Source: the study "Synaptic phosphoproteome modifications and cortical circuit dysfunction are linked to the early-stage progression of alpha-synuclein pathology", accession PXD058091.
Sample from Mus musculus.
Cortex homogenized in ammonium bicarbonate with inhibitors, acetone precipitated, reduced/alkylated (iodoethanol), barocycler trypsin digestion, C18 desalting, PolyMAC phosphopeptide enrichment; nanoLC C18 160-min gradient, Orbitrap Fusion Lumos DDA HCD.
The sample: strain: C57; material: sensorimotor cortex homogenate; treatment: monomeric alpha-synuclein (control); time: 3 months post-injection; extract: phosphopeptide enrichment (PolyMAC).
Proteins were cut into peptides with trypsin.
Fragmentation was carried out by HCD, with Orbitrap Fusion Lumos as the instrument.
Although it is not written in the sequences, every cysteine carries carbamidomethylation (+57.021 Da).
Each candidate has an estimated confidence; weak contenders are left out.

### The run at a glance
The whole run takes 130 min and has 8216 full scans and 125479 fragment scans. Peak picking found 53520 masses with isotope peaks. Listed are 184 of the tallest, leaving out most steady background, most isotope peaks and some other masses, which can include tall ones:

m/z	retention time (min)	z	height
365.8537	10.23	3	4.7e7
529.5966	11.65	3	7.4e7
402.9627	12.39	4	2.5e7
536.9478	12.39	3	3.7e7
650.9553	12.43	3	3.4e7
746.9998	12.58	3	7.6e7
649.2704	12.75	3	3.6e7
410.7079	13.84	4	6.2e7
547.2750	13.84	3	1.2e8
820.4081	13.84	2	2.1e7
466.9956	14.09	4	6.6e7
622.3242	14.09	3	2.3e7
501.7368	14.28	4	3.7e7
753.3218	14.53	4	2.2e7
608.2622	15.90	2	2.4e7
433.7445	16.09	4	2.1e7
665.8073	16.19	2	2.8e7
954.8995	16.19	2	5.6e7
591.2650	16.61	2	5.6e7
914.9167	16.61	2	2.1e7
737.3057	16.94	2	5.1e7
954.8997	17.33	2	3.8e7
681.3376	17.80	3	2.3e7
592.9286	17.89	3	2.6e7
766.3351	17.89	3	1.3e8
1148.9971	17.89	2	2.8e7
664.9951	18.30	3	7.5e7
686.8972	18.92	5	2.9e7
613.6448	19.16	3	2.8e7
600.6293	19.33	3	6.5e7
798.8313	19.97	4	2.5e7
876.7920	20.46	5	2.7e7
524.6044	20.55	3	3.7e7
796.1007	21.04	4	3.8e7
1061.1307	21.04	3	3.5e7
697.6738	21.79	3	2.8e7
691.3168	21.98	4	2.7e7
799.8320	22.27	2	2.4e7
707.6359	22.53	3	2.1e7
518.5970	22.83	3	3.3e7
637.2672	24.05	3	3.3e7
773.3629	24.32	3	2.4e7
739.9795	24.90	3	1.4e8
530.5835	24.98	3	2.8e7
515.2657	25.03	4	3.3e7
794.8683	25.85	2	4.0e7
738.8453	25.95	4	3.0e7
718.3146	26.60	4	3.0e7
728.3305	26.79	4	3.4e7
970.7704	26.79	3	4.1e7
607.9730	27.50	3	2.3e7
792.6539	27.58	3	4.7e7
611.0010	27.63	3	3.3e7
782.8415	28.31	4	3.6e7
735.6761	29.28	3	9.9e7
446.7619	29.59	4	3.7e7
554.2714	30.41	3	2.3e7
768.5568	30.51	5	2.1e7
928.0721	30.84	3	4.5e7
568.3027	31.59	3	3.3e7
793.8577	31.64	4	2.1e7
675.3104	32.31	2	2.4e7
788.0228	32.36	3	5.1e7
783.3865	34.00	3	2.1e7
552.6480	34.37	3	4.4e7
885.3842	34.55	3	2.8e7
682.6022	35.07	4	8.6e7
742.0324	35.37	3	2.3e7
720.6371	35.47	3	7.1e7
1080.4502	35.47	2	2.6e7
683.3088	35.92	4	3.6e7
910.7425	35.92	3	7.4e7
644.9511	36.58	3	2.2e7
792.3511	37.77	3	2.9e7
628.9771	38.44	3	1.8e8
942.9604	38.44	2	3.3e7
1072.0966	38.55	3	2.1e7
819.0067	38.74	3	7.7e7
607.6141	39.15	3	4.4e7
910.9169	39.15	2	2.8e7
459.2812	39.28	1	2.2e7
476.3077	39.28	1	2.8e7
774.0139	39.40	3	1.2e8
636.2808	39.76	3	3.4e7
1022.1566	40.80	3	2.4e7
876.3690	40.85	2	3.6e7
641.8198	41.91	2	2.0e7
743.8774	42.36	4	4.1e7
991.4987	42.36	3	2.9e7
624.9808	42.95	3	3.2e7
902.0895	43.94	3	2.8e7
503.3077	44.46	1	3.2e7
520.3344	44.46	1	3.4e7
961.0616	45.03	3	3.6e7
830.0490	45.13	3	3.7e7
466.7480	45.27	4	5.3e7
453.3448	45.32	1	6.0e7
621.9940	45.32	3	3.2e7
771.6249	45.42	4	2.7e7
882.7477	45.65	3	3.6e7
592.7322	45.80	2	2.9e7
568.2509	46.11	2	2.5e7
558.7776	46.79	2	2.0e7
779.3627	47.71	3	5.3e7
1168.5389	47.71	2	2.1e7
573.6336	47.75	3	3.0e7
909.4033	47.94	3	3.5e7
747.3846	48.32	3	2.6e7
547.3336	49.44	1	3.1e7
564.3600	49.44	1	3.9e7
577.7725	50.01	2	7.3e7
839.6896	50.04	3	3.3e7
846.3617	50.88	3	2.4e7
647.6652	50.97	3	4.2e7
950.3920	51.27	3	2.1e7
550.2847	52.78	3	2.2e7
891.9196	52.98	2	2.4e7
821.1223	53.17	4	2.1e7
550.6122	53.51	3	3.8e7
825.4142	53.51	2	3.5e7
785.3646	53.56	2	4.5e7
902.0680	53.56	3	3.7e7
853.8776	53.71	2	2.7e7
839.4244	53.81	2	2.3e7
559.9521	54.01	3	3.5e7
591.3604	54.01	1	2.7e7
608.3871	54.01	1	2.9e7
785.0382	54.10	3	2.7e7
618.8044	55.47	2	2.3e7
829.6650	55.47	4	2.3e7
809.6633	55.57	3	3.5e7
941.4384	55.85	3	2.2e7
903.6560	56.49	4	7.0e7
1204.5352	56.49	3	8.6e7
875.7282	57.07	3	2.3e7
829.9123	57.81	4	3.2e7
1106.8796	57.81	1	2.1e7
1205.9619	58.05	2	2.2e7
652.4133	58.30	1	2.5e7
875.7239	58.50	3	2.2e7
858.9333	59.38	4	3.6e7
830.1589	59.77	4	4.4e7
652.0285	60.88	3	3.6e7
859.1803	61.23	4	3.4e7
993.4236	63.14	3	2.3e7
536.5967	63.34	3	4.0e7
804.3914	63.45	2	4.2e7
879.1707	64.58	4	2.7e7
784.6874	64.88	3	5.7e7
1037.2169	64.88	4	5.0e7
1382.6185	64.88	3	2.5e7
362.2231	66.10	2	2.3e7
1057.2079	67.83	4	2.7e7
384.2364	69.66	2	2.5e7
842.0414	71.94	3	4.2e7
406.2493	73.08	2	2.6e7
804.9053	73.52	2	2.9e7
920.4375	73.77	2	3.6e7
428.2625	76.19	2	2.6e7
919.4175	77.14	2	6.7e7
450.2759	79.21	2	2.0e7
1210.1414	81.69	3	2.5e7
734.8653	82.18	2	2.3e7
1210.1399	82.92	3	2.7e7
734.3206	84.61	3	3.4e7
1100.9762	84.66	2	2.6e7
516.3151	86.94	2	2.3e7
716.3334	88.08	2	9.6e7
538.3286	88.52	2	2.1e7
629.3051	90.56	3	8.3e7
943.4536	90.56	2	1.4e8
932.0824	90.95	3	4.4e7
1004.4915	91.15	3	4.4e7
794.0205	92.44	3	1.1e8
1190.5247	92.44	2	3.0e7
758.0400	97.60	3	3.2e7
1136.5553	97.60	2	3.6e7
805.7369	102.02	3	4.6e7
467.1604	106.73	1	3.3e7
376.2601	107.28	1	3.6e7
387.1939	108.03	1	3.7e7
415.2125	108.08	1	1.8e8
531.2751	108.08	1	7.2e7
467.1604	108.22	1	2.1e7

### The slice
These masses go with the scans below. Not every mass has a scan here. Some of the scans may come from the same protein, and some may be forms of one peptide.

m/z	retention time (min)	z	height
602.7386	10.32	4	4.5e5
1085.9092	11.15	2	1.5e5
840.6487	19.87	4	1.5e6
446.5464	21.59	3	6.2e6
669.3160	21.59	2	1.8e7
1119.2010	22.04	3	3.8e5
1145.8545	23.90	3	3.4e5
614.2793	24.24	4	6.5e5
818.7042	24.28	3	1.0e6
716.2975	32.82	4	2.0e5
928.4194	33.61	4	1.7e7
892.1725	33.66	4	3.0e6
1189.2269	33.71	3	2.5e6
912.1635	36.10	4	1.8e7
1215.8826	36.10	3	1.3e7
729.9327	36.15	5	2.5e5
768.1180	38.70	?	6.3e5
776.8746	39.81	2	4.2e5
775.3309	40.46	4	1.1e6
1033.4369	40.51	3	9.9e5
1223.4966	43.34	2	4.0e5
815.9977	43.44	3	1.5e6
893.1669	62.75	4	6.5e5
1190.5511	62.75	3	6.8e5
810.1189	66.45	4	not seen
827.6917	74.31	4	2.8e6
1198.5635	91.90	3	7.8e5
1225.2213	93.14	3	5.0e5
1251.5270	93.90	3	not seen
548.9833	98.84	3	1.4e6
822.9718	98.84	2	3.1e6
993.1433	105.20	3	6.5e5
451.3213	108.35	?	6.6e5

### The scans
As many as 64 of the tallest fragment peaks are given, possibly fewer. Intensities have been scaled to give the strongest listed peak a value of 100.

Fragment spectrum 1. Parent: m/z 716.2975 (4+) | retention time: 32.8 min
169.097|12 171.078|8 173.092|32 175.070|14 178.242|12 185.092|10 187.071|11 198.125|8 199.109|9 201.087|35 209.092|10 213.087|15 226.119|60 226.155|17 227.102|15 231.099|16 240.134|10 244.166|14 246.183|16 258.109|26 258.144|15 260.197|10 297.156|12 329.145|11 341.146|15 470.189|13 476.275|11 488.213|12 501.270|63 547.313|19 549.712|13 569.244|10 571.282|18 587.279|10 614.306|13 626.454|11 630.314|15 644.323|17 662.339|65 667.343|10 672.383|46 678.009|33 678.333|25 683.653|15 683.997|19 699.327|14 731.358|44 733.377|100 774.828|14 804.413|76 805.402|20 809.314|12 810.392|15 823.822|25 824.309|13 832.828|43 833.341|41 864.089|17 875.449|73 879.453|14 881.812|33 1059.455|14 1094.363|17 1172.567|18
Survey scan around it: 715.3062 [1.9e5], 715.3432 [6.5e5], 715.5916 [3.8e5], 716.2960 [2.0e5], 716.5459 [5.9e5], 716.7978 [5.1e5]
Best match: AEGAGTEEEGT[+79.9663]PKES[+79.9663]EPQAAADATEVK - toss-up; or AEGAGT[+79.9663]EEEGT[+79.9663]PKESEPQAAADATEVK - long shot; or AEGAGT[+79.9663]EEEGTPKES[+79.9663]EPQAAADATEVK - long shot
Localization is not certain.
Assignments, assuming the first: 173.092 a2, 187.071 internal EG, 198.125 internal PQ-CO, 199.109 internal EP-CO, 201.087 b2, 209.092 internal EP-H2O, 213.087 internal TE-H2O, 226.119 internal PQ, 226.155 internal PK, 227.102 internal EP, 231.099 internal TE, 240.134 internal KE-H2O, 246.183 y2, 258.109 b3, 258.144 internal KE, 297.156 internal PQA, 329.145 b4, 476.275 y4, 547.313 y5, 644.323 y6-H2O, 662.339 y6, 733.377 y7, 804.413 y8, 832.828 b16-H3PO4^2, 875.449 y9, 881.812 b16^2, 1094.363 b11-H2O

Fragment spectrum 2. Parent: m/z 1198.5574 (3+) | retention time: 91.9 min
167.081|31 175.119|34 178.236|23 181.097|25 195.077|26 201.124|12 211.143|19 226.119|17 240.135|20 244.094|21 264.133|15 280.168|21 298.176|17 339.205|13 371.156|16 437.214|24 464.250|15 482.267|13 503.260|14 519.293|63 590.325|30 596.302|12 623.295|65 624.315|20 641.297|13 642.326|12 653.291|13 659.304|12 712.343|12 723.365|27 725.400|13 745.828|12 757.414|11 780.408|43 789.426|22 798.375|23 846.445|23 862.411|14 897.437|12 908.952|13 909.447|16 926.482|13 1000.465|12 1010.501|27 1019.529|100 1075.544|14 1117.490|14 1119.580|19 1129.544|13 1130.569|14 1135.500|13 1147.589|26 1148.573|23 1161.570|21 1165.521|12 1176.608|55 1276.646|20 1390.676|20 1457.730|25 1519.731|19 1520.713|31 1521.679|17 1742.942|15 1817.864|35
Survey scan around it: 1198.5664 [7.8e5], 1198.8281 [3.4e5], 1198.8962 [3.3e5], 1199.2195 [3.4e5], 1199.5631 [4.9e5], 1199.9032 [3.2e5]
Best match: AESTSS[+79.9663]ISSTNSLSAATTPTVENEQPSLVWFDR with an M+1 precursor - long shot; or AESTS[+79.9663]SISSTNSLSAATTPTVENEQPSLVWFDR with an M+1 precursor - long shot; or AESTSSISSTNSLSAATT[+79.9663]PTVENEQPSLVWFDR with an M+1 precursor - long shot; or AESTSSIS[+79.9663]STNSLSAATTPTVENEQPSLVWFDR with an M+1 precursor - long shot
Localization is not certain.
Assignments, assuming the first: 175.119 y1, 280.168 internal PTV-H2O, 298.176 internal PTV, 371.156 b4-H2O, 437.214 y3, 623.295 y4, 908.952 y15^2, 909.447 y15^2 isotope, 1019.529 y8, 1130.569 y9-NH3, 1147.589 y9, 1276.646 y10, 1390.676 y11, 1519.731 y12

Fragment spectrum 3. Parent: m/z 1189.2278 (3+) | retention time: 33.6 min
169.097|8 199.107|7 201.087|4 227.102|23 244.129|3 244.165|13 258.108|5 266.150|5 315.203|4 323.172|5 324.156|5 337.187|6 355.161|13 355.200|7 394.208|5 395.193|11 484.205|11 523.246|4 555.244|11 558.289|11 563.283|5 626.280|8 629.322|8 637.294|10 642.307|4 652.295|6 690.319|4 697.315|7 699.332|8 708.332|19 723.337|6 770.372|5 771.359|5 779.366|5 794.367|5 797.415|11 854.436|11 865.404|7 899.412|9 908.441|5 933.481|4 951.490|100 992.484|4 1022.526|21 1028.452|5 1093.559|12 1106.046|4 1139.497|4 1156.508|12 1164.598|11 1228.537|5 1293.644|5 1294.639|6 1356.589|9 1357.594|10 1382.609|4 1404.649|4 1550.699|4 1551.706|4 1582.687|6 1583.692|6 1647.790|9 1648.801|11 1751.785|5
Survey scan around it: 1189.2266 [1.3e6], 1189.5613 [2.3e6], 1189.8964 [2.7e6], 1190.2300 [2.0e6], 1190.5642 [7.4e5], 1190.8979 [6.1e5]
Best match: AEPEKSEGAAEEQPEPAPAPEQEAAAPGPAAGGEAPK - near certain
Assignments: 169.097 internal PA, 199.107 internal EP-CO, 201.087 b2, 227.102 internal EP, 244.165 y2, 258.108 internal EQ, 266.150 internal PAP, 315.203 y3, 323.172 internal APGP, 324.156 internal PEP, 337.187 internal PAPA, 355.161 internal EQP, 355.200 internal PEK, 394.208 internal PGPAA, 395.193 internal PEPA, 484.205 internal EEQP, 555.244 internal PEQEA, 558.289 y6, 563.283 internal PEPAPA, 626.280 internal PEQEAA, 629.322 y7, 642.307 b6, 652.295 internal PAPEQE, 771.359 b7, 797.415 y9, 854.436 y10, 899.412 b9, 908.441 y20^2, 933.481 y11-H2O, 951.490 y11, 992.484 y22^2, 1022.526 y12, 1093.559 y13, 1164.598 y14, 1228.537 b12, 1293.644 y15, 1294.639 y15 isotope, 1356.589 b13, 1357.594 b13 isotope, 1582.687 b15, 1583.692 b15 isotope, 1647.790 y18, 1648.801 y18 isotope

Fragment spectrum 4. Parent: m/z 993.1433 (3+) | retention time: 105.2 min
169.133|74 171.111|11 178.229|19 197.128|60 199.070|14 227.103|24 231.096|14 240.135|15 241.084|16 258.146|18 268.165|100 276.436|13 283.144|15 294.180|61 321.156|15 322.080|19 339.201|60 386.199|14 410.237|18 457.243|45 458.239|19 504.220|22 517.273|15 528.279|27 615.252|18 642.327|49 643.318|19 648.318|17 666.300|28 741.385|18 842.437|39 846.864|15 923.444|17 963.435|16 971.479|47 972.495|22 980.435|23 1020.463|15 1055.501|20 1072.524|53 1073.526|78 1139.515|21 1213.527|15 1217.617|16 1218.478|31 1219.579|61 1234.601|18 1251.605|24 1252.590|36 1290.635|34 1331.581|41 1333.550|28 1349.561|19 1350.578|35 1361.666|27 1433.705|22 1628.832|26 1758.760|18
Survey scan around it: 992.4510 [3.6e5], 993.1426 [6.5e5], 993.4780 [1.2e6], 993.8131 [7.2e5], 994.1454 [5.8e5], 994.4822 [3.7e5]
Best match: GPS[+79.9663]PLTMGAQDTLPVAAAFTETVNAYFK - near certain
Assignments: 169.133 internal PV-CO, 171.111 internal VA, 197.128 internal PV, 231.096 internal TE, 268.165 internal PVA, 294.180 y2, 321.156 b4-H3PO4, 322.080 b3, 339.201 internal PVAA, 386.199 internal TVNA, 410.237 internal PVAAA, 457.243 y3, 528.279 y4, 615.252 b6-H2O, 642.327 y5, 741.385 y6, 842.437 y7, 971.479 y8, 1055.501 y9-NH3, 1072.524 y9, 1218.478 b12-H2O, 1219.579 y10, 1251.605 b13-H3PO4, 1290.635 y11, 1331.581 b13-H2O, 1349.561 b13, 1361.666 y12, 1628.832 y15

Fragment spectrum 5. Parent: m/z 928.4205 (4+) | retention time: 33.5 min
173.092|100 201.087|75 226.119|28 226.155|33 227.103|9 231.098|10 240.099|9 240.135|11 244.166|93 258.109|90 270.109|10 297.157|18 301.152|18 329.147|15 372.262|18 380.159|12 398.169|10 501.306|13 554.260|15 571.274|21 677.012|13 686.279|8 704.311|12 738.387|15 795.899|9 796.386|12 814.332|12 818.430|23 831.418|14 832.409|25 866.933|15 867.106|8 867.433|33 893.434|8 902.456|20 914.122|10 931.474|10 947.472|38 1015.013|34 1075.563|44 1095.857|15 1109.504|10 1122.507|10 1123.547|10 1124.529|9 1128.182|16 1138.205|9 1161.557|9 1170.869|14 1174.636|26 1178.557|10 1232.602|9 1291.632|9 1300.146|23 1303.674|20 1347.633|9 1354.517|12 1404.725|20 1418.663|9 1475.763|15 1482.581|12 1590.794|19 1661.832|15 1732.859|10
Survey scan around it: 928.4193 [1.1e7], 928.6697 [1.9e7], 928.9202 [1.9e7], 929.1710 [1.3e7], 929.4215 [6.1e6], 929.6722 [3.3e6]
Best match: AEGAGTEEEGT[+79.9663]PKESEPQAAADATEVKESTEEKPK - toss-up; or AEGAGT[+79.9663]EEEGTPKESEPQAAADATEVKESTEEKPK - long shot; or AEGAGTEEEGTPKES[+79.9663]EPQAAADATEVKESTEEKPK - long shot
Localization is not certain.
Assignments, assuming the first: 173.092 a2, 201.087 b2, 226.119 internal PQ, 226.155 y2-H2O, 227.103 internal EP, 231.098 internal TE, 240.099 b3-H2O, 244.166 y2, 258.109 b3, 297.157 internal PQA, 301.152 a4, 329.147 b4, 372.262 y3, 501.306 y4, 554.260 internal PQAAAD, 571.274 internal PKESE, 677.012 y19^3, 738.387 y13^2, 795.899 y14^2, 818.430 y7, 831.418 y15^2, 866.933 y16^2, 867.106 y24^3, 902.456 y17^2, 947.472 y8, 1015.013 y19^2, 1075.563 y9, 1128.182 y31^3, 1170.869 y33^3, 1174.636 y10, 1178.557 y22-H2O^2, 1291.632 y24-NH3^2, 1300.146 y24^2, 1303.674 y11, 1404.725 y12, 1475.763 y13, 1590.794 y14, 1661.832 y15, 1732.859 y16

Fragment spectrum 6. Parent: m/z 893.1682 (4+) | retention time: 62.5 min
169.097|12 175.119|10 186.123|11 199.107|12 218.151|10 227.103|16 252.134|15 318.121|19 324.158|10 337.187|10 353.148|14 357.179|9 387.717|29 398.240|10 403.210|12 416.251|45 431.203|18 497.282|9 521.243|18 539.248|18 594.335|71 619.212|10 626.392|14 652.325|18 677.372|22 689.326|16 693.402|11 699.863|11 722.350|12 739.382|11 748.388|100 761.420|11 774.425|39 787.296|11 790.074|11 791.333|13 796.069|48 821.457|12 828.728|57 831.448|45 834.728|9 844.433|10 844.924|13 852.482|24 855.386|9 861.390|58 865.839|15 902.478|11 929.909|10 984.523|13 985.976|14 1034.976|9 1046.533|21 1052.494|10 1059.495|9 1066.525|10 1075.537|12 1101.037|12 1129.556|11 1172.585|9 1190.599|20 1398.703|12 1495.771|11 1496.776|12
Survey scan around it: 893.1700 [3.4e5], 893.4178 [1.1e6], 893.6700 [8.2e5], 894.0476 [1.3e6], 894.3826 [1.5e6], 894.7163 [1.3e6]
Best match: EQVVT[+79.9663]PPAASDIPADS[+79.9663]PAPAPPGPTGSAGPPGPPGPR - likely; or EQVVTPPAAS[+79.9663]DIPADS[+79.9663]PAPAPPGPTGSAGPPGPPGPR - long shot
Localization is not certain.
Assignments, assuming the first: 175.119 y1, 252.134 internal PPG, 337.187 internal PPAA, 357.179 b3, 387.717 y8^2, 539.248 internal PPAASD, 619.212 internal PADS[+79.9663]PA, 677.372 y7, 699.863 y16^2, 739.382 y17-H2O^2, 748.388 y17^2, 774.425 y8, 831.448 y9, 902.478 y10, 1046.533 y12, 1129.556 y13-H2O, 1190.599 b12-H3PO4, 1398.703 y16, 1495.771 y17, 1496.776 y17 isotope

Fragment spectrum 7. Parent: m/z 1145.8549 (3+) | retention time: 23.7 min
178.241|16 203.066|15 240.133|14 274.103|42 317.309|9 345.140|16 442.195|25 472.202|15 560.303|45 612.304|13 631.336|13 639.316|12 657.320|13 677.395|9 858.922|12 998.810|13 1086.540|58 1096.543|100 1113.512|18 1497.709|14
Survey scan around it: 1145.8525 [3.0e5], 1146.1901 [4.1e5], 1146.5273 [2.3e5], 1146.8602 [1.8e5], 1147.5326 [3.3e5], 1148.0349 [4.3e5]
Best match: SDAAPAASDSKPSSAEPAPSSKET[+79.9663]PAASEAPSSAAK - long shot; or SDAAPAASDSKPSSAEPAPSS[+79.9663]KETPAASEAPSSAAK - long shot; or SDAAPAASDSKPSSAEPAPS[+79.9663]SKETPAASEAPSSAAK - long shot; or SDAAPAASDSKPSS[+79.9663]AEPAPSSKETPAASEAPSSAAK - long shot
Localization is not certain.
Assignments, assuming the first: 203.066 b2, 240.133 internal AAP, 274.103 b3, 345.140 b4, 442.195 b5, 472.202 internal PSSAE, 560.303 y6, 631.336 y7, 1086.540 y12

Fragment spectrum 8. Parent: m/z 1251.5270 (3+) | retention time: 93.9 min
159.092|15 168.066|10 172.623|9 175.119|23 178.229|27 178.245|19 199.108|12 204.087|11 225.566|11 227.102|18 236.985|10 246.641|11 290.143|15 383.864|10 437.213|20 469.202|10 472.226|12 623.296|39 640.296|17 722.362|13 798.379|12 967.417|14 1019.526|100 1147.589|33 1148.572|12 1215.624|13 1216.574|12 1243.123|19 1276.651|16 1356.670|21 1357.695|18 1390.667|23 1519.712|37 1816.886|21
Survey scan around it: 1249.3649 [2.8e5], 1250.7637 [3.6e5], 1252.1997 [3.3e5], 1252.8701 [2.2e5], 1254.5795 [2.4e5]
Best match: AES[+79.9663]TS[+79.9663]SISSTNSLSAATT[+79.9663]PTVENEQPSLVWFDR - long shot; or AEST[+79.9663]S[+79.9663]SISSTNSLSAATT[+79.9663]PTVENEQPSLVWFDR - long shot; or AES[+79.9663]T[+79.9663]SSISSTNSLSAATT[+79.9663]PTVENEQPSLVWFDR - long shot
Localization is not certain.
Assignments, assuming the first: 159.092 imm(W), 175.119 y1, 199.108 internal PT, 290.143 y2, 437.213 y3, 469.202 internal NEQP, 623.296 y4, 722.362 y5, 1019.526 y8, 1147.589 y9, 1215.624 y22-H3PO4^2, 1276.651 y10, 1390.667 y11, 1519.712 y12, 1816.886 y15

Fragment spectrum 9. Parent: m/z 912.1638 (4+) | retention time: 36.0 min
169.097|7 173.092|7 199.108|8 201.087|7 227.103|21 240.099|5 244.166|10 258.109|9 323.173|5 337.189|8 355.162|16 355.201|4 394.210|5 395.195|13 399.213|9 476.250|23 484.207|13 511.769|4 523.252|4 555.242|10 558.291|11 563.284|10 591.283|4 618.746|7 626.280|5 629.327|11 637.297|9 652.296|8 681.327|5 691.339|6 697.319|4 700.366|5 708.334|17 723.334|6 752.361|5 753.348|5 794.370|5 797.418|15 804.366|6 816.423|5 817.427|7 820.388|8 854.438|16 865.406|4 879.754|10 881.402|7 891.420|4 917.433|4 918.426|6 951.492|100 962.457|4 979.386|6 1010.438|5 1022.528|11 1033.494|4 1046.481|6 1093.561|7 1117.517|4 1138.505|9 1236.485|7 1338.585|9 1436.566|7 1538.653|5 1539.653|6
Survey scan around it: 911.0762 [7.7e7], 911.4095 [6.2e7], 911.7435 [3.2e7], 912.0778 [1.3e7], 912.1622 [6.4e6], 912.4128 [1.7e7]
Relative to scan 3, this peptide measures about 79.96 Da heavier. The peaks in common include that scan's y2, y6, y7, y9, y10, y11, y12 and y13. Shifted by that mass: scan 3's b9 to 979.386, b13 to 1436.566.
Best match: AEPEKS[+79.9663]EGAAEEQPEPAPAPEQEAAAPGPAAGGEAPK - very likely
Assignments: 169.097 internal PA, 173.092 a2, 199.108 internal EP-CO, 201.087 b2, 227.103 internal EP, 240.099 internal EQ-H2O, 244.166 y2, 258.109 internal EQ, 323.173 internal APGP, 337.189 internal PAPA, 355.162 internal EQP, 355.201 internal PEK, 394.210 internal PGPAA, 395.195 internal PEPA, 399.213 y9^2, 476.250 y11^2, 484.207 internal EEQP, 511.769 y12^2, 523.252 internal PAPEQ, 555.242 internal PEQEA, 558.291 y6, 563.284 internal PEPAPA, 626.280 internal PEQEAA, 629.327 y7, 652.296 internal PAPEQE, 700.366 y8, 753.348 b7-H3PO4, 797.418 y9, 854.438 y10, 881.402 b9-H3PO4, 951.492 y11, 979.386 b9, 1022.528 y12, 1093.561 y13, 1338.585 b13-H3PO4, 1436.566 b13

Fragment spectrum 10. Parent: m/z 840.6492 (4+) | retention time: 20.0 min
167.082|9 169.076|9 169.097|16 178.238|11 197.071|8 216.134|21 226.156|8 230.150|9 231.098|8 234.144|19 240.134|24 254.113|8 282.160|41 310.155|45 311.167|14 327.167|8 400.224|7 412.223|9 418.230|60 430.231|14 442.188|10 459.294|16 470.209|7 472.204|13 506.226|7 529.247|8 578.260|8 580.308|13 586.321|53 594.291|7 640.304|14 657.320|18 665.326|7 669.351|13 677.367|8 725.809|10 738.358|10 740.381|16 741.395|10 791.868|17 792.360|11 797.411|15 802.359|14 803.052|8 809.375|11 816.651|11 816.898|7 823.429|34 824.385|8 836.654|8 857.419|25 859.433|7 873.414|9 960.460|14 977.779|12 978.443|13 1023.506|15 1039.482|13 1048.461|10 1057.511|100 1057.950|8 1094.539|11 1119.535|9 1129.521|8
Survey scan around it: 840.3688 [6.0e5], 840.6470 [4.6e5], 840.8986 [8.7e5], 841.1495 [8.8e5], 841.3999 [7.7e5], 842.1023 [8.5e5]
Best match: KTEAPAAAGPEAKS[+79.9663]DAAPAASDSKPSSAEPAPSSK - likely
Assignments: 169.097 internal AP, 216.134 y2-H2O, 226.156 internal KP, 230.150 b2, 231.098 internal TE, 234.144 y2, 240.134 internal APA, 327.167 internal PAAS, 400.224 y4-H2O, 412.223 b4-H2O, 418.230 y4, 430.231 b4, 472.204 internal PSSAE, 580.308 b6-H2O, 586.321 y6, 669.351 b7, 740.381 b8, 797.411 b9, 823.429 b18-H3PO4^2, 857.419 y18^2, 960.460 y10, 978.443 b21-NH3^2, 1023.506 b11, 1057.511 y11, 1094.539 b12

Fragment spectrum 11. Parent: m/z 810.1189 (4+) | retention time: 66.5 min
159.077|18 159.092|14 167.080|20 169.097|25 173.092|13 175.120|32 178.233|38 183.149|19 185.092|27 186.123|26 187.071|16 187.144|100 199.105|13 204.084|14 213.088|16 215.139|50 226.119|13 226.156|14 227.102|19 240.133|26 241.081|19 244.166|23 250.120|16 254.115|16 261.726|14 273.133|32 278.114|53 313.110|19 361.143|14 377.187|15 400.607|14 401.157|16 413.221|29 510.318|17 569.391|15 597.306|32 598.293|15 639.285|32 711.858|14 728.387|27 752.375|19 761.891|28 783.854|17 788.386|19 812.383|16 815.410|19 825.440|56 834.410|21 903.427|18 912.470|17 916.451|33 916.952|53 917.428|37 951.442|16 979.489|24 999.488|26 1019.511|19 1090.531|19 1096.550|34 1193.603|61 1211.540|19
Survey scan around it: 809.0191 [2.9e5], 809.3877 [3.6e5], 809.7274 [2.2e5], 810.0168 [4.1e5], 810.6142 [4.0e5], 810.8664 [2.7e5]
Best match: TLYNVEEEDNTPSTHFS[+79.9663]PPSSPSMVVHR - toss-up; or TLYNVEEEDNTPS[+79.9663]THFSPPSSPSMVVHR - long shot; or TLYNVEEEDNTPST[+79.9663]HFSPPSSPSMVVHR - long shot; or TLYNVEEEDNT[+79.9663]PSTHFSPPSSPSMVVHR - long shot
Localization is not certain.
Assignments, assuming the first: 175.120 y1, 187.144 a2, 215.139 b2, 413.221 y7^2, 510.318 y4, 597.306 y11^2, 728.387 y6, 825.440 y7, 912.470 y8, 916.451 y17-H3PO4^2, 916.952 y17-H3PO4^2 isotope, 999.488 y9, 1096.550 y10, 1193.603 y11

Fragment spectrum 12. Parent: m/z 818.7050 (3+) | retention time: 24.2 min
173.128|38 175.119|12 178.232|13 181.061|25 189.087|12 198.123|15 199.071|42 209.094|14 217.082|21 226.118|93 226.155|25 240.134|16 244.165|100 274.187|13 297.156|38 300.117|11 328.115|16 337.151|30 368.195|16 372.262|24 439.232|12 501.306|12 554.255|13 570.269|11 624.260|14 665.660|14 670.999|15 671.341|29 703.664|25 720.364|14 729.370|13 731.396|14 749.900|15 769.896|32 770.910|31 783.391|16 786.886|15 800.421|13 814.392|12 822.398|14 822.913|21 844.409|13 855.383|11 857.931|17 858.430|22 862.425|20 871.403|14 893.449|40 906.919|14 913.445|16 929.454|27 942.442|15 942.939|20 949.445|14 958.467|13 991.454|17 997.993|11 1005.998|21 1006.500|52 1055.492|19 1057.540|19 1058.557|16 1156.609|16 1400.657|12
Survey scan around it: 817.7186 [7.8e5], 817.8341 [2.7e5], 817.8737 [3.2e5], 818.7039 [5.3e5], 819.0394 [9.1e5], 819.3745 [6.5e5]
Best match: ESEPQAAADATEVKES[+79.9663]TEEKPK - very likely
Assignments: 189.087 a2, 199.071 b2-H2O, 217.082 b2, 226.155 y2-H2O, 244.165 y2, 297.156 internal PQA, 328.115 b3-H2O, 368.195 internal PQAA, 372.262 y3, 439.232 internal PQAAA, 501.306 y4, 554.255 internal PQAAAD, 624.260 b6-H2O, 703.664 y19^3, 731.396 y6, 786.886 y14-H3PO4^2, 800.421 y7-H3PO4, 857.931 y16-H3PO4^2, 858.430 y16-H3PO4^2 isotope, 871.403 y15^2, 893.449 y17-H3PO4^2, 906.919 y16^2, 929.454 y8-H3PO4, 942.442 y17^2, 942.939 y17^2 isotope, 1005.998 y19-H3PO4^2

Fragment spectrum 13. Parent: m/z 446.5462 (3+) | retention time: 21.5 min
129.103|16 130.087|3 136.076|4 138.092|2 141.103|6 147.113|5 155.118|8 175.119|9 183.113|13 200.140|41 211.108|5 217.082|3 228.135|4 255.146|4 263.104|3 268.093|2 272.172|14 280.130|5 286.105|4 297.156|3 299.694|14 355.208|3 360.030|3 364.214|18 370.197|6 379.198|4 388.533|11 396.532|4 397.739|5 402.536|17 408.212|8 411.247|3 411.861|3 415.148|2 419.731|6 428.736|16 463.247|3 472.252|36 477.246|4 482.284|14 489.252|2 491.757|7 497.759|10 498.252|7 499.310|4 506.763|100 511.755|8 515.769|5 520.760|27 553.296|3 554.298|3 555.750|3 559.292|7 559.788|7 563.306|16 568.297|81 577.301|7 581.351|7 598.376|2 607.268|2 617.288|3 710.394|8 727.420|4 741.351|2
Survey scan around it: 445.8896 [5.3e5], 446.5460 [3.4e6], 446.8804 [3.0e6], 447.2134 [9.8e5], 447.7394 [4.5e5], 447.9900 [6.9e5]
Best match: NLS[+79.9663]SEEVARPR - very likely; or NLSS[+79.9663]EEVARPR - long shot
Localization is not certain.
Assignments, assuming the first: 175.119 y1, 200.140 a2, 211.108 b2-NH3, 217.082 internal SE, 228.135 b2, 255.146 y2-NH3, 272.172 y2, 297.156 b3-H3PO4, 299.694 y5^2, 355.208 y6-H2O^2, 364.214 y6^2, 411.247 y3-NH3, 419.731 y7-H2O^2, 428.736 y7^2, 463.247 y8-H2O^2, 472.252 y8^2, 482.284 y4-NH3, 499.310 y4, 506.763 y9-H3PO4^2, 555.750 y9^2, 563.306 y10-H3PO4^2, 581.351 y5-NH3, 598.376 y5, 710.394 y6-NH3, 727.420 y6

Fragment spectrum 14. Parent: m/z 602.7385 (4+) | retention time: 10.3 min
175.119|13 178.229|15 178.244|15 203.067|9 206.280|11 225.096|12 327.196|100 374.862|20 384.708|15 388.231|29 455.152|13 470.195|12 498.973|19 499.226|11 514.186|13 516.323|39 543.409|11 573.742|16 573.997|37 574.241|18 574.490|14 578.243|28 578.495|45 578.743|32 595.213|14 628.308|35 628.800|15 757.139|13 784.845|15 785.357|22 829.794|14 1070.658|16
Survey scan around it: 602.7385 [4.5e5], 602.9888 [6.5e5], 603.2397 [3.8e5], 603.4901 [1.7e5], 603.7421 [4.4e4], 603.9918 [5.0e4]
Best match: DDSHSAEDS[+79.9663]EDEKDDHKNVR - toss-up; or DDSHS[+79.9663]AEDSEDEKDDHKNVR - long shot; or DDS[+79.9663]HSAEDSEDEKDDHKNVR - long shot
Localization is not certain.
Assignments, assuming the first: 175.119 y1, 203.067 a2, 225.096 internal SH, 327.196 y5^2, 384.708 y6^2, 388.231 y3, 455.152 b4, 516.323 y4, 578.243 precursor-H3PO4^4, 578.495 precursor-H3PO4^4 isotope, 578.743 precursor-H3PO4^4 2nd isotope, 595.213 b6-H2O, 628.308 y10^2, 784.845 y13-H3PO4^2

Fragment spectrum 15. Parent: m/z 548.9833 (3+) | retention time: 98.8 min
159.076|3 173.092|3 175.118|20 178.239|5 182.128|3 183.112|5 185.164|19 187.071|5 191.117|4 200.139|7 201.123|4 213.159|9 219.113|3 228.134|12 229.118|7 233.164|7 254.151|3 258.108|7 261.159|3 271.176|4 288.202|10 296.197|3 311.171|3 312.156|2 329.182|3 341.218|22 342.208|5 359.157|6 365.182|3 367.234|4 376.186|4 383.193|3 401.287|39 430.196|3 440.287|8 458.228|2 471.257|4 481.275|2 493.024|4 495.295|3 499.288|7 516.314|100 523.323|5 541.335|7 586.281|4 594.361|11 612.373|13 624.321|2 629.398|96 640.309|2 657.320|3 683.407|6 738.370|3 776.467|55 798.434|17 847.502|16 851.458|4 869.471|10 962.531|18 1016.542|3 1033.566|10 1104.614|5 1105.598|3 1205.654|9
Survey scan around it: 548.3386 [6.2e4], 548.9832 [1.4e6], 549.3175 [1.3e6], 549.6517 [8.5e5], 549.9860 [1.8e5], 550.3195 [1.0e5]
Best match: IVQVTAADAFLDLIR - near certain
Assignments: 159.076 internal AD-CO, 173.092 internal TA, 175.118 y1, 183.112 internal VT-H2O, 185.164 a2, 187.071 internal AD, 191.117 internal AF-CO, 200.139 internal VQ-CO, 201.123 internal VT, 213.159 b2, 219.113 internal AF, 228.134 internal VQ, 229.118 internal LD, 233.164 internal FL-CO, 258.108 internal AAD, 261.159 internal FL, 271.176 y2-NH3, 288.202 y2, 311.171 internal QVT-H2O, 329.182 internal QVT, 341.218 b3, 359.157 internal TAAD, 376.186 internal FLD, 401.287 y3, 440.287 b4, 499.288 y4-NH3, 516.314 y4, 523.323 b5-H2O, 541.335 b5, 594.361 b6-H2O, 612.373 b6, 629.398 y5, 683.407 b7, 776.467 y6, 798.434 b8, 847.502 y7, 851.458 b9-H2O, 869.471 b9, 962.531 y8, 1016.542 b10, 1033.566 y9, 1104.614 y10, 1205.654 y11

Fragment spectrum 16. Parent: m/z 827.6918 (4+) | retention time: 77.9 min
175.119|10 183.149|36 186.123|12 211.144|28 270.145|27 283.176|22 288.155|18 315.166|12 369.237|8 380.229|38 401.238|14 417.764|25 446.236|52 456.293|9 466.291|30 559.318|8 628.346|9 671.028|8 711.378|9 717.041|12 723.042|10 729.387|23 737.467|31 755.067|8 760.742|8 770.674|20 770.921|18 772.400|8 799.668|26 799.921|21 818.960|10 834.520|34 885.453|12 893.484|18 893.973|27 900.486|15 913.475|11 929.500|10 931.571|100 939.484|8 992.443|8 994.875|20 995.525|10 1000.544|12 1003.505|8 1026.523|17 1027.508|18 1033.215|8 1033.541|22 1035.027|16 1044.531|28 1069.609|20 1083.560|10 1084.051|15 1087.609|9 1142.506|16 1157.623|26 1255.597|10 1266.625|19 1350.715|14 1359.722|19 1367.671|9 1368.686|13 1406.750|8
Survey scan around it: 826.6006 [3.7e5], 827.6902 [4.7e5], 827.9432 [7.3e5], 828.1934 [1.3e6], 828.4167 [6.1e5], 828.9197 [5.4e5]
Best match: LPPGKPGVGDVSRPFS[+79.9663]PPIHSSSPPPIAPLAR - long shot; or LPPGKPGVGDVSRPFSPPIHSSS[+79.9663]PPPIAPLAR - long shot; or LPPGKPGVGDVSRPFSPPIHSS[+79.9663]SPPPIAPLAR - long shot; or LPPGKPGVGDVSRPFSPPIHS[+79.9663]SSPPPIAPLAR - long shot
Localization is not certain.
Assignments, assuming the first: 175.119 y1, 183.149 a2, 211.144 b2, 283.176 internal PGK, 369.237 y7^2, 380.229 internal PPGK, 417.764 y8^2, 456.293 y4, 466.291 y9^2, 737.467 y7, 818.960 y16^2, 834.520 y8, 900.486 b10-H2O, 931.571 y9, 1000.544 b11-NH3, 1033.215 y30^3, 1033.541 y30^3 isotope

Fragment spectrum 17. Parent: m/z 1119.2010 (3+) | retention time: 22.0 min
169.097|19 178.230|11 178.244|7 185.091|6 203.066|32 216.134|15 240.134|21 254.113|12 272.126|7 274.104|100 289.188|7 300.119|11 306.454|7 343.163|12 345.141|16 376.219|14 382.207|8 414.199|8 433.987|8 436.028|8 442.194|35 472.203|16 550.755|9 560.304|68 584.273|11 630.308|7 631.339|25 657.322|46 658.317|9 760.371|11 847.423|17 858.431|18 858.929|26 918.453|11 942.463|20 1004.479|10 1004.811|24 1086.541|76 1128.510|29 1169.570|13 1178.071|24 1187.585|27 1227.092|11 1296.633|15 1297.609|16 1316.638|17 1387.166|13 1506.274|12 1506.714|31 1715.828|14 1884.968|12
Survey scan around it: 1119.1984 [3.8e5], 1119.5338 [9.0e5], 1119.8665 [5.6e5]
Best match: SDAAPAASDSKPSSAEPAPSSKETPAASEAPSSAAK - near certain
Assignments: 169.097 internal AP, 185.091 internal PS, 203.066 b2, 216.134 internal SK, 240.134 internal AAP, 254.113 internal PSS-H2O, 272.126 internal PSS, 274.104 b3, 289.188 y3, 343.163 internal PSSA, 345.141 b4, 376.219 y4, 414.199 a5, 442.194 b5, 472.203 internal PSSAE, 560.304 y6, 584.273 b7, 630.308 internal PSSKET, 631.339 y7, 847.423 y9, 858.431 y18^2, 858.929 y18^2 isotope, 918.453 y10, 942.463 y20^2, 1086.541 y12, 1169.570 y13-H2O, 1178.071 y25^2, 1187.585 y13, 1316.638 y14, 1715.828 y18

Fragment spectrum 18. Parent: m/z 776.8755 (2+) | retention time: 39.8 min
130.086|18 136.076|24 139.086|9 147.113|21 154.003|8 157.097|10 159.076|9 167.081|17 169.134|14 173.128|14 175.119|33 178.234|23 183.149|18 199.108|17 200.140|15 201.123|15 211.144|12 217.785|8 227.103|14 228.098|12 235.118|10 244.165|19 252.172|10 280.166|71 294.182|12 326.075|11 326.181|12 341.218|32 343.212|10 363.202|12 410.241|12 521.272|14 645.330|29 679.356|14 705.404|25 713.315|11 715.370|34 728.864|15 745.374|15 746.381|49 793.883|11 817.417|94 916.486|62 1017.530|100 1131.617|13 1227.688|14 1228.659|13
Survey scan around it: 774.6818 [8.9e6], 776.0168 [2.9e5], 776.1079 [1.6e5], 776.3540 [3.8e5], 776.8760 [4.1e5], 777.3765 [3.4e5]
Best match: TGS[+79.9663]PLTVATGASSPAR - near certain
Assignments: 159.076 b2, 173.128 internal TV-CO, 175.119 y1, 183.149 internal PL-CO, 201.123 internal TV, 211.144 internal PL, 228.098 b3-H3PO4, 326.075 b3, 326.181 y3-NH3, 343.212 y3, 645.330 y7, 746.381 y8, 817.417 y9, 916.486 y10, 1017.530 y11

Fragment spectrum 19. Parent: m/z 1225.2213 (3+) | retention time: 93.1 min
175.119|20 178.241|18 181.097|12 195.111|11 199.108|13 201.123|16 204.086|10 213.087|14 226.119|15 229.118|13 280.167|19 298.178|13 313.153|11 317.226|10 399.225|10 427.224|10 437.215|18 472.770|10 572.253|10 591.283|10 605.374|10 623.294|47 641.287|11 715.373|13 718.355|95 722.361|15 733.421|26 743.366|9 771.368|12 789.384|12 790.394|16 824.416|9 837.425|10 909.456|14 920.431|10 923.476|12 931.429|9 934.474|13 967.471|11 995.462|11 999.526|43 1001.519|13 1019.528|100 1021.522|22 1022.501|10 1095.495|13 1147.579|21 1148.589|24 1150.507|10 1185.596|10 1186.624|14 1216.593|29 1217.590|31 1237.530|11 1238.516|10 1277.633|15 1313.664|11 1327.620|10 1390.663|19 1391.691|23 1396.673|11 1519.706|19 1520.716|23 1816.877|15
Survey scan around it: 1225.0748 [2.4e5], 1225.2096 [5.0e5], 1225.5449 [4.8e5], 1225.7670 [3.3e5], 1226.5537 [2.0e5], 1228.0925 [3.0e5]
Best match: no reliable match

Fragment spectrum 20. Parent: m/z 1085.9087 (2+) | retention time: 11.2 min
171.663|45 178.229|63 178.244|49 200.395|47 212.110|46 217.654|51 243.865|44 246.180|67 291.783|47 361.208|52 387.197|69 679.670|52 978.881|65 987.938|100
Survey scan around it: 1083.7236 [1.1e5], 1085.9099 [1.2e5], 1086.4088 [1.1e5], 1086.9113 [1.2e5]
Best match: SGKNSQEDS[+79.9663]EDS[+79.9663]EEKDVK - long shot; or SGKNS[+79.9663]QEDSEDS[+79.9663]EEKDVK - long shot; or SGKNS[+79.9663]QEDS[+79.9663]EDSEEKDVK - long shot
Localization is not certain.
Assignments, assuming the first: 246.180 y2, 361.208 y3, 387.197 b4

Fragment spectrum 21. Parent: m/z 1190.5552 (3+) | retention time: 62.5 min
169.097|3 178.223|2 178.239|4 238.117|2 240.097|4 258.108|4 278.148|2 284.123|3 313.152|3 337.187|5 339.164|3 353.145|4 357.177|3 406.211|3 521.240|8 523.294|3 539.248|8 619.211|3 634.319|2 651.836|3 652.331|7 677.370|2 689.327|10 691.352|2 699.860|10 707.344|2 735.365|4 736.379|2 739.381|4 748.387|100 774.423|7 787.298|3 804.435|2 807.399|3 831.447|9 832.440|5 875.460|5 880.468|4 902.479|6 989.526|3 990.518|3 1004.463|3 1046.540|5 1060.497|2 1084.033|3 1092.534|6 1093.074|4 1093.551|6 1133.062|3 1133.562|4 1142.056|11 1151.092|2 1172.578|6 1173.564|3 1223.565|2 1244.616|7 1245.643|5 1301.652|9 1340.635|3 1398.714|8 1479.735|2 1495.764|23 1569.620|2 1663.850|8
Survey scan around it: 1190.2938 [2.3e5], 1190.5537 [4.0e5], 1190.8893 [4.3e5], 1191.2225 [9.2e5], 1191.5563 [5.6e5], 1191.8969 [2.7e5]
Best match: EQVVT[+79.9663]PPAASDIPADS[+79.9663]PAPAPPGPTGSAGPPGPPGPR - likely; or EQVVT[+79.9663]PPAAS[+79.9663]DIPADSPAPAPPGPTGSAGPPGPPGPR - long shot
Localization is not certain.
Assignments, assuming the first: 169.097 internal PA, 240.097 b2-H2O, 258.108 b2, 284.123 internal PAD, 313.152 internal GPTG, 337.187 internal PPAA, 339.164 b3-H2O, 357.177 b3, 406.211 internal PGPPG, 523.294 y5, 539.248 internal PPAASD, 619.211 internal PADS[+79.9663]PA, 677.370 y7, 691.352 y16-NH3^2, 699.860 y16^2, 739.381 y17-H2O^2, 748.387 y17^2, 774.423 y8, 804.435 b8-H3PO4, 831.447 y9, 832.440 y19^2, 875.460 b9-H3PO4, 902.479 y10, 989.526 y11, 1046.540 y12, 1092.534 y25-H3PO4^2, 1244.616 y14, 1301.652 y15, 1398.714 y16, 1495.764 y17, 1663.850 y19

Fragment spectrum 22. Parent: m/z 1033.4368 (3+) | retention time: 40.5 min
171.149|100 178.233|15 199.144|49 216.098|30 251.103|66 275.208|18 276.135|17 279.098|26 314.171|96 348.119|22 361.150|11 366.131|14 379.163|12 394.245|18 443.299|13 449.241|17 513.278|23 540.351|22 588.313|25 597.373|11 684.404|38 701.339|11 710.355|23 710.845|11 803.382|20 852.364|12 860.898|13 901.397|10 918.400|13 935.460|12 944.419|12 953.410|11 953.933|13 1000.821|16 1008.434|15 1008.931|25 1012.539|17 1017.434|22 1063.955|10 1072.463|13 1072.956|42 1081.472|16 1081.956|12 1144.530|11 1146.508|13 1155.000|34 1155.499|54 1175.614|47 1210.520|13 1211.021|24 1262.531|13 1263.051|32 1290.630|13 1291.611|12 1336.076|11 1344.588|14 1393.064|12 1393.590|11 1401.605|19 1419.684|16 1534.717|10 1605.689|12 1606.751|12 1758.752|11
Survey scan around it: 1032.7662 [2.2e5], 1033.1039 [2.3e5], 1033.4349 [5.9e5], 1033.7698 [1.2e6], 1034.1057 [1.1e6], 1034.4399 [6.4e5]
Best match: VVDYSQFQES[+79.9663]DDADEDYGRDSGPPAKK - near certain
Assignments: 171.149 a2, 199.144 b2, 216.098 internal SQ, 251.103 internal YS, 275.208 y2, 276.135 internal QF, 279.098 internal DY, 314.171 b3, 348.119 internal DYS-H2O, 361.150 internal YSQ-H2O, 366.131 internal DYS, 379.163 internal YSQ, 394.245 internal PPAK, 443.299 y4, 540.351 y5, 588.313 y11^2, 597.373 y6, 684.404 y7, 701.339 y13-H2O^2, 710.355 y13^2, 803.382 y15^2, 860.898 y16^2, 918.400 y17^2, 1012.539 y10, 1017.434 y19-H3PO4^2, 1081.472 y20-H3PO4^2, 1155.000 y21-H3PO4^2, 1155.499 y21-H3PO4^2 isotope, 1175.614 y11, 1262.531 y23-H3PO4^2, 1290.630 y12, 1393.064 y24^2, 1401.605 y25-H3PO4^2, 1419.684 y13, 1534.717 y14

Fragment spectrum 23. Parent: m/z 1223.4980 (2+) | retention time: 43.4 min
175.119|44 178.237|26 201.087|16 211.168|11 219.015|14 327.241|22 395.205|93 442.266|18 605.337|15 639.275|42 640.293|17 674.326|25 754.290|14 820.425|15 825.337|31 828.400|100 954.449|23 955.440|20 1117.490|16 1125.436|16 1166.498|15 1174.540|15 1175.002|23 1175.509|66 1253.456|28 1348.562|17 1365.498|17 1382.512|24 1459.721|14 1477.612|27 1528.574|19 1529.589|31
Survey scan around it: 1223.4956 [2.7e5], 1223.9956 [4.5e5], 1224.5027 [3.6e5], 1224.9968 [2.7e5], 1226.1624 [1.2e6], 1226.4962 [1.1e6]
Best match: KVVDYSQFQES[+79.9663]DDADEDYGR - near certain
Assignments: 175.119 y1, 327.241 b3, 395.205 y3, 442.266 b4, 605.337 b5, 639.275 y5, 754.290 y6, 820.425 b7, 825.337 y7, 1253.456 y11-H3PO4, 1528.574 y13-H3PO4, 1529.589 y13-H3PO4 isotope

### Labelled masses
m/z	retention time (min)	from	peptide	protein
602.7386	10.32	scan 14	DDSHSAEDS[+79.9663]EDEKDDHKNVR (site uncertain)	Nucks1
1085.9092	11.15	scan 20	SGKNSQEDS[+79.9663]EDS[+79.9663]EEKDVK (only a guess)	Nucks1, if the peptide is right
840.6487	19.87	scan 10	KTEAPAAAGPEAKS[+79.9663]DAAPAASDSKPSSAEPAPSSK (uncertain)	Basp1, if the peptide is right
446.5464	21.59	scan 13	NLS[+79.9663]SEEVARPR (site uncertain)	Sgip1
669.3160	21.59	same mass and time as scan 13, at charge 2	NLS[+79.9663]SEEVARPR (site uncertain)	Sgip1
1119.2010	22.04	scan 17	SDAAPAASDSKPSSAEPAPSSKETPAASEAPSSAAK	Basp1
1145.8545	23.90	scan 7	SDAAPAASDSKPSSAEPAPSSKET[+79.9663]PAASEAPSSAAK (only a guess)	Basp1, if the peptide is right
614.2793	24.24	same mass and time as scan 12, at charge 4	ESEPQAAADATEVKES[+79.9663]TEEKPK	Basp1
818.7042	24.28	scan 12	ESEPQAAADATEVKES[+79.9663]TEEKPK	Basp1
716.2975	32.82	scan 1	AEGAGTEEEGT[+79.9663]PKES[+79.9663]EPQAAADATEVK (site uncertain)	Basp1
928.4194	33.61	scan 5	AEGAGTEEEGT[+79.9663]PKESEPQAAADATEVKESTEEKPK (site uncertain)	Basp1
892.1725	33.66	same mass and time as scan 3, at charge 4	AEPEKSEGAAEEQPEPAPAPEQEAAAPGPAAGGEAPK	Basp1
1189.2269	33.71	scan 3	AEPEKSEGAAEEQPEPAPAPEQEAAAPGPAAGGEAPK	Basp1
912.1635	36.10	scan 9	AEPEKS[+79.9663]EGAAEEQPEPAPAPEQEAAAPGPAAGGEAPK	Basp1
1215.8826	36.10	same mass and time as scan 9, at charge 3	AEPEKS[+79.9663]EGAAEEQPEPAPAPEQEAAAPGPAAGGEAPK	Basp1
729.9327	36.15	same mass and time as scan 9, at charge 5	AEPEKS[+79.9663]EGAAEEQPEPAPAPEQEAAAPGPAAGGEAPK	Basp1
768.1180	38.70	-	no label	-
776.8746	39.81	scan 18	TGS[+79.9663]PLTVATGASSPAR	a variant or close relative of Sgip1
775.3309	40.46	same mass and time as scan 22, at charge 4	VVDYSQFQES[+79.9663]DDADEDYGRDSGPPAKK	Nucks1
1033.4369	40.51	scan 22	VVDYSQFQES[+79.9663]DDADEDYGRDSGPPAKK	Nucks1
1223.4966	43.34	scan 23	KVVDYSQFQES[+79.9663]DDADEDYGR	Nucks1
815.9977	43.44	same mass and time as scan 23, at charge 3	KVVDYSQFQES[+79.9663]DDADEDYGR	Nucks1
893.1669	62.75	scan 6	EQVVT[+79.9663]PPAASDIPADS[+79.9663]PAPAPPGPTGSAGPPGPPGPR (site uncertain)	Sgip1
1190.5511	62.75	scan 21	EQVVT[+79.9663]PPAASDIPADS[+79.9663]PAPAPPGPTGSAGPPGPPGPR (site uncertain)	Sgip1
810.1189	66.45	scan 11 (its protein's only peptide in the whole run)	TLYNVEEEDNTPSTHFS[+79.9663]PPSSPSMVVHR (site uncertain)	Grm1 (rests on one peptide)
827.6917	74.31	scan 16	LPPGKPGVGDVSRPFS[+79.9663]PPIHSSSPPPIAPLAR (only a guess)	Sgip1, if the peptide is right
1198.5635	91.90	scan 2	AESTSS[+79.9663]ISSTNSLSAATTPTVENEQPSLVWFDR with an M+1 precursor (only a guess)	a variant or close relative of Sgip1, if the peptide is right
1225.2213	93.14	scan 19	no label	-
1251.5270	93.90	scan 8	AES[+79.9663]TS[+79.9663]SISSTNSLSAATT[+79.9663]PTVENEQPSLVWFDR (only a guess)	a variant or close relative of Sgip1, if the peptide is right
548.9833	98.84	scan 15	IVQVTAADAFLDLIR	Slc1a3
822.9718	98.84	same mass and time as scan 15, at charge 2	IVQVTAADAFLDLIR	Slc1a3
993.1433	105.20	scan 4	GPS[+79.9663]PLTMGAQDTLPVAAAFTETVNAYFK	Sgip1
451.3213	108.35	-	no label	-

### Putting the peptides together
- Scans 1, 3, 5, 9, 12 and 17: 5 peptides of Brain acid soluble protein 1 (Basp1, Q91XV3). These scans cover residues 26-60, 87-123 and 160-195 of its 226 residues. Scans 7 and 10 may belong here too.
- Scans 4, 6, 13, 18 and 21: 4 peptides of SH3-containing GRB2-like protein 3-interacting protein 1 (Sgip1, Q8VD37) or of its close relatives. Scans 2, 8 and 16 may belong here too.
- Scans 14, 22 and 23: 3 peptides of Nuclear ubiquitous casein and cyclin-dependent kinase substrate 1 (Nucks1, Q80XU3). These scans cover residues 9-36 and 71-90 of its 234 residues. Scan 20 may belong here too.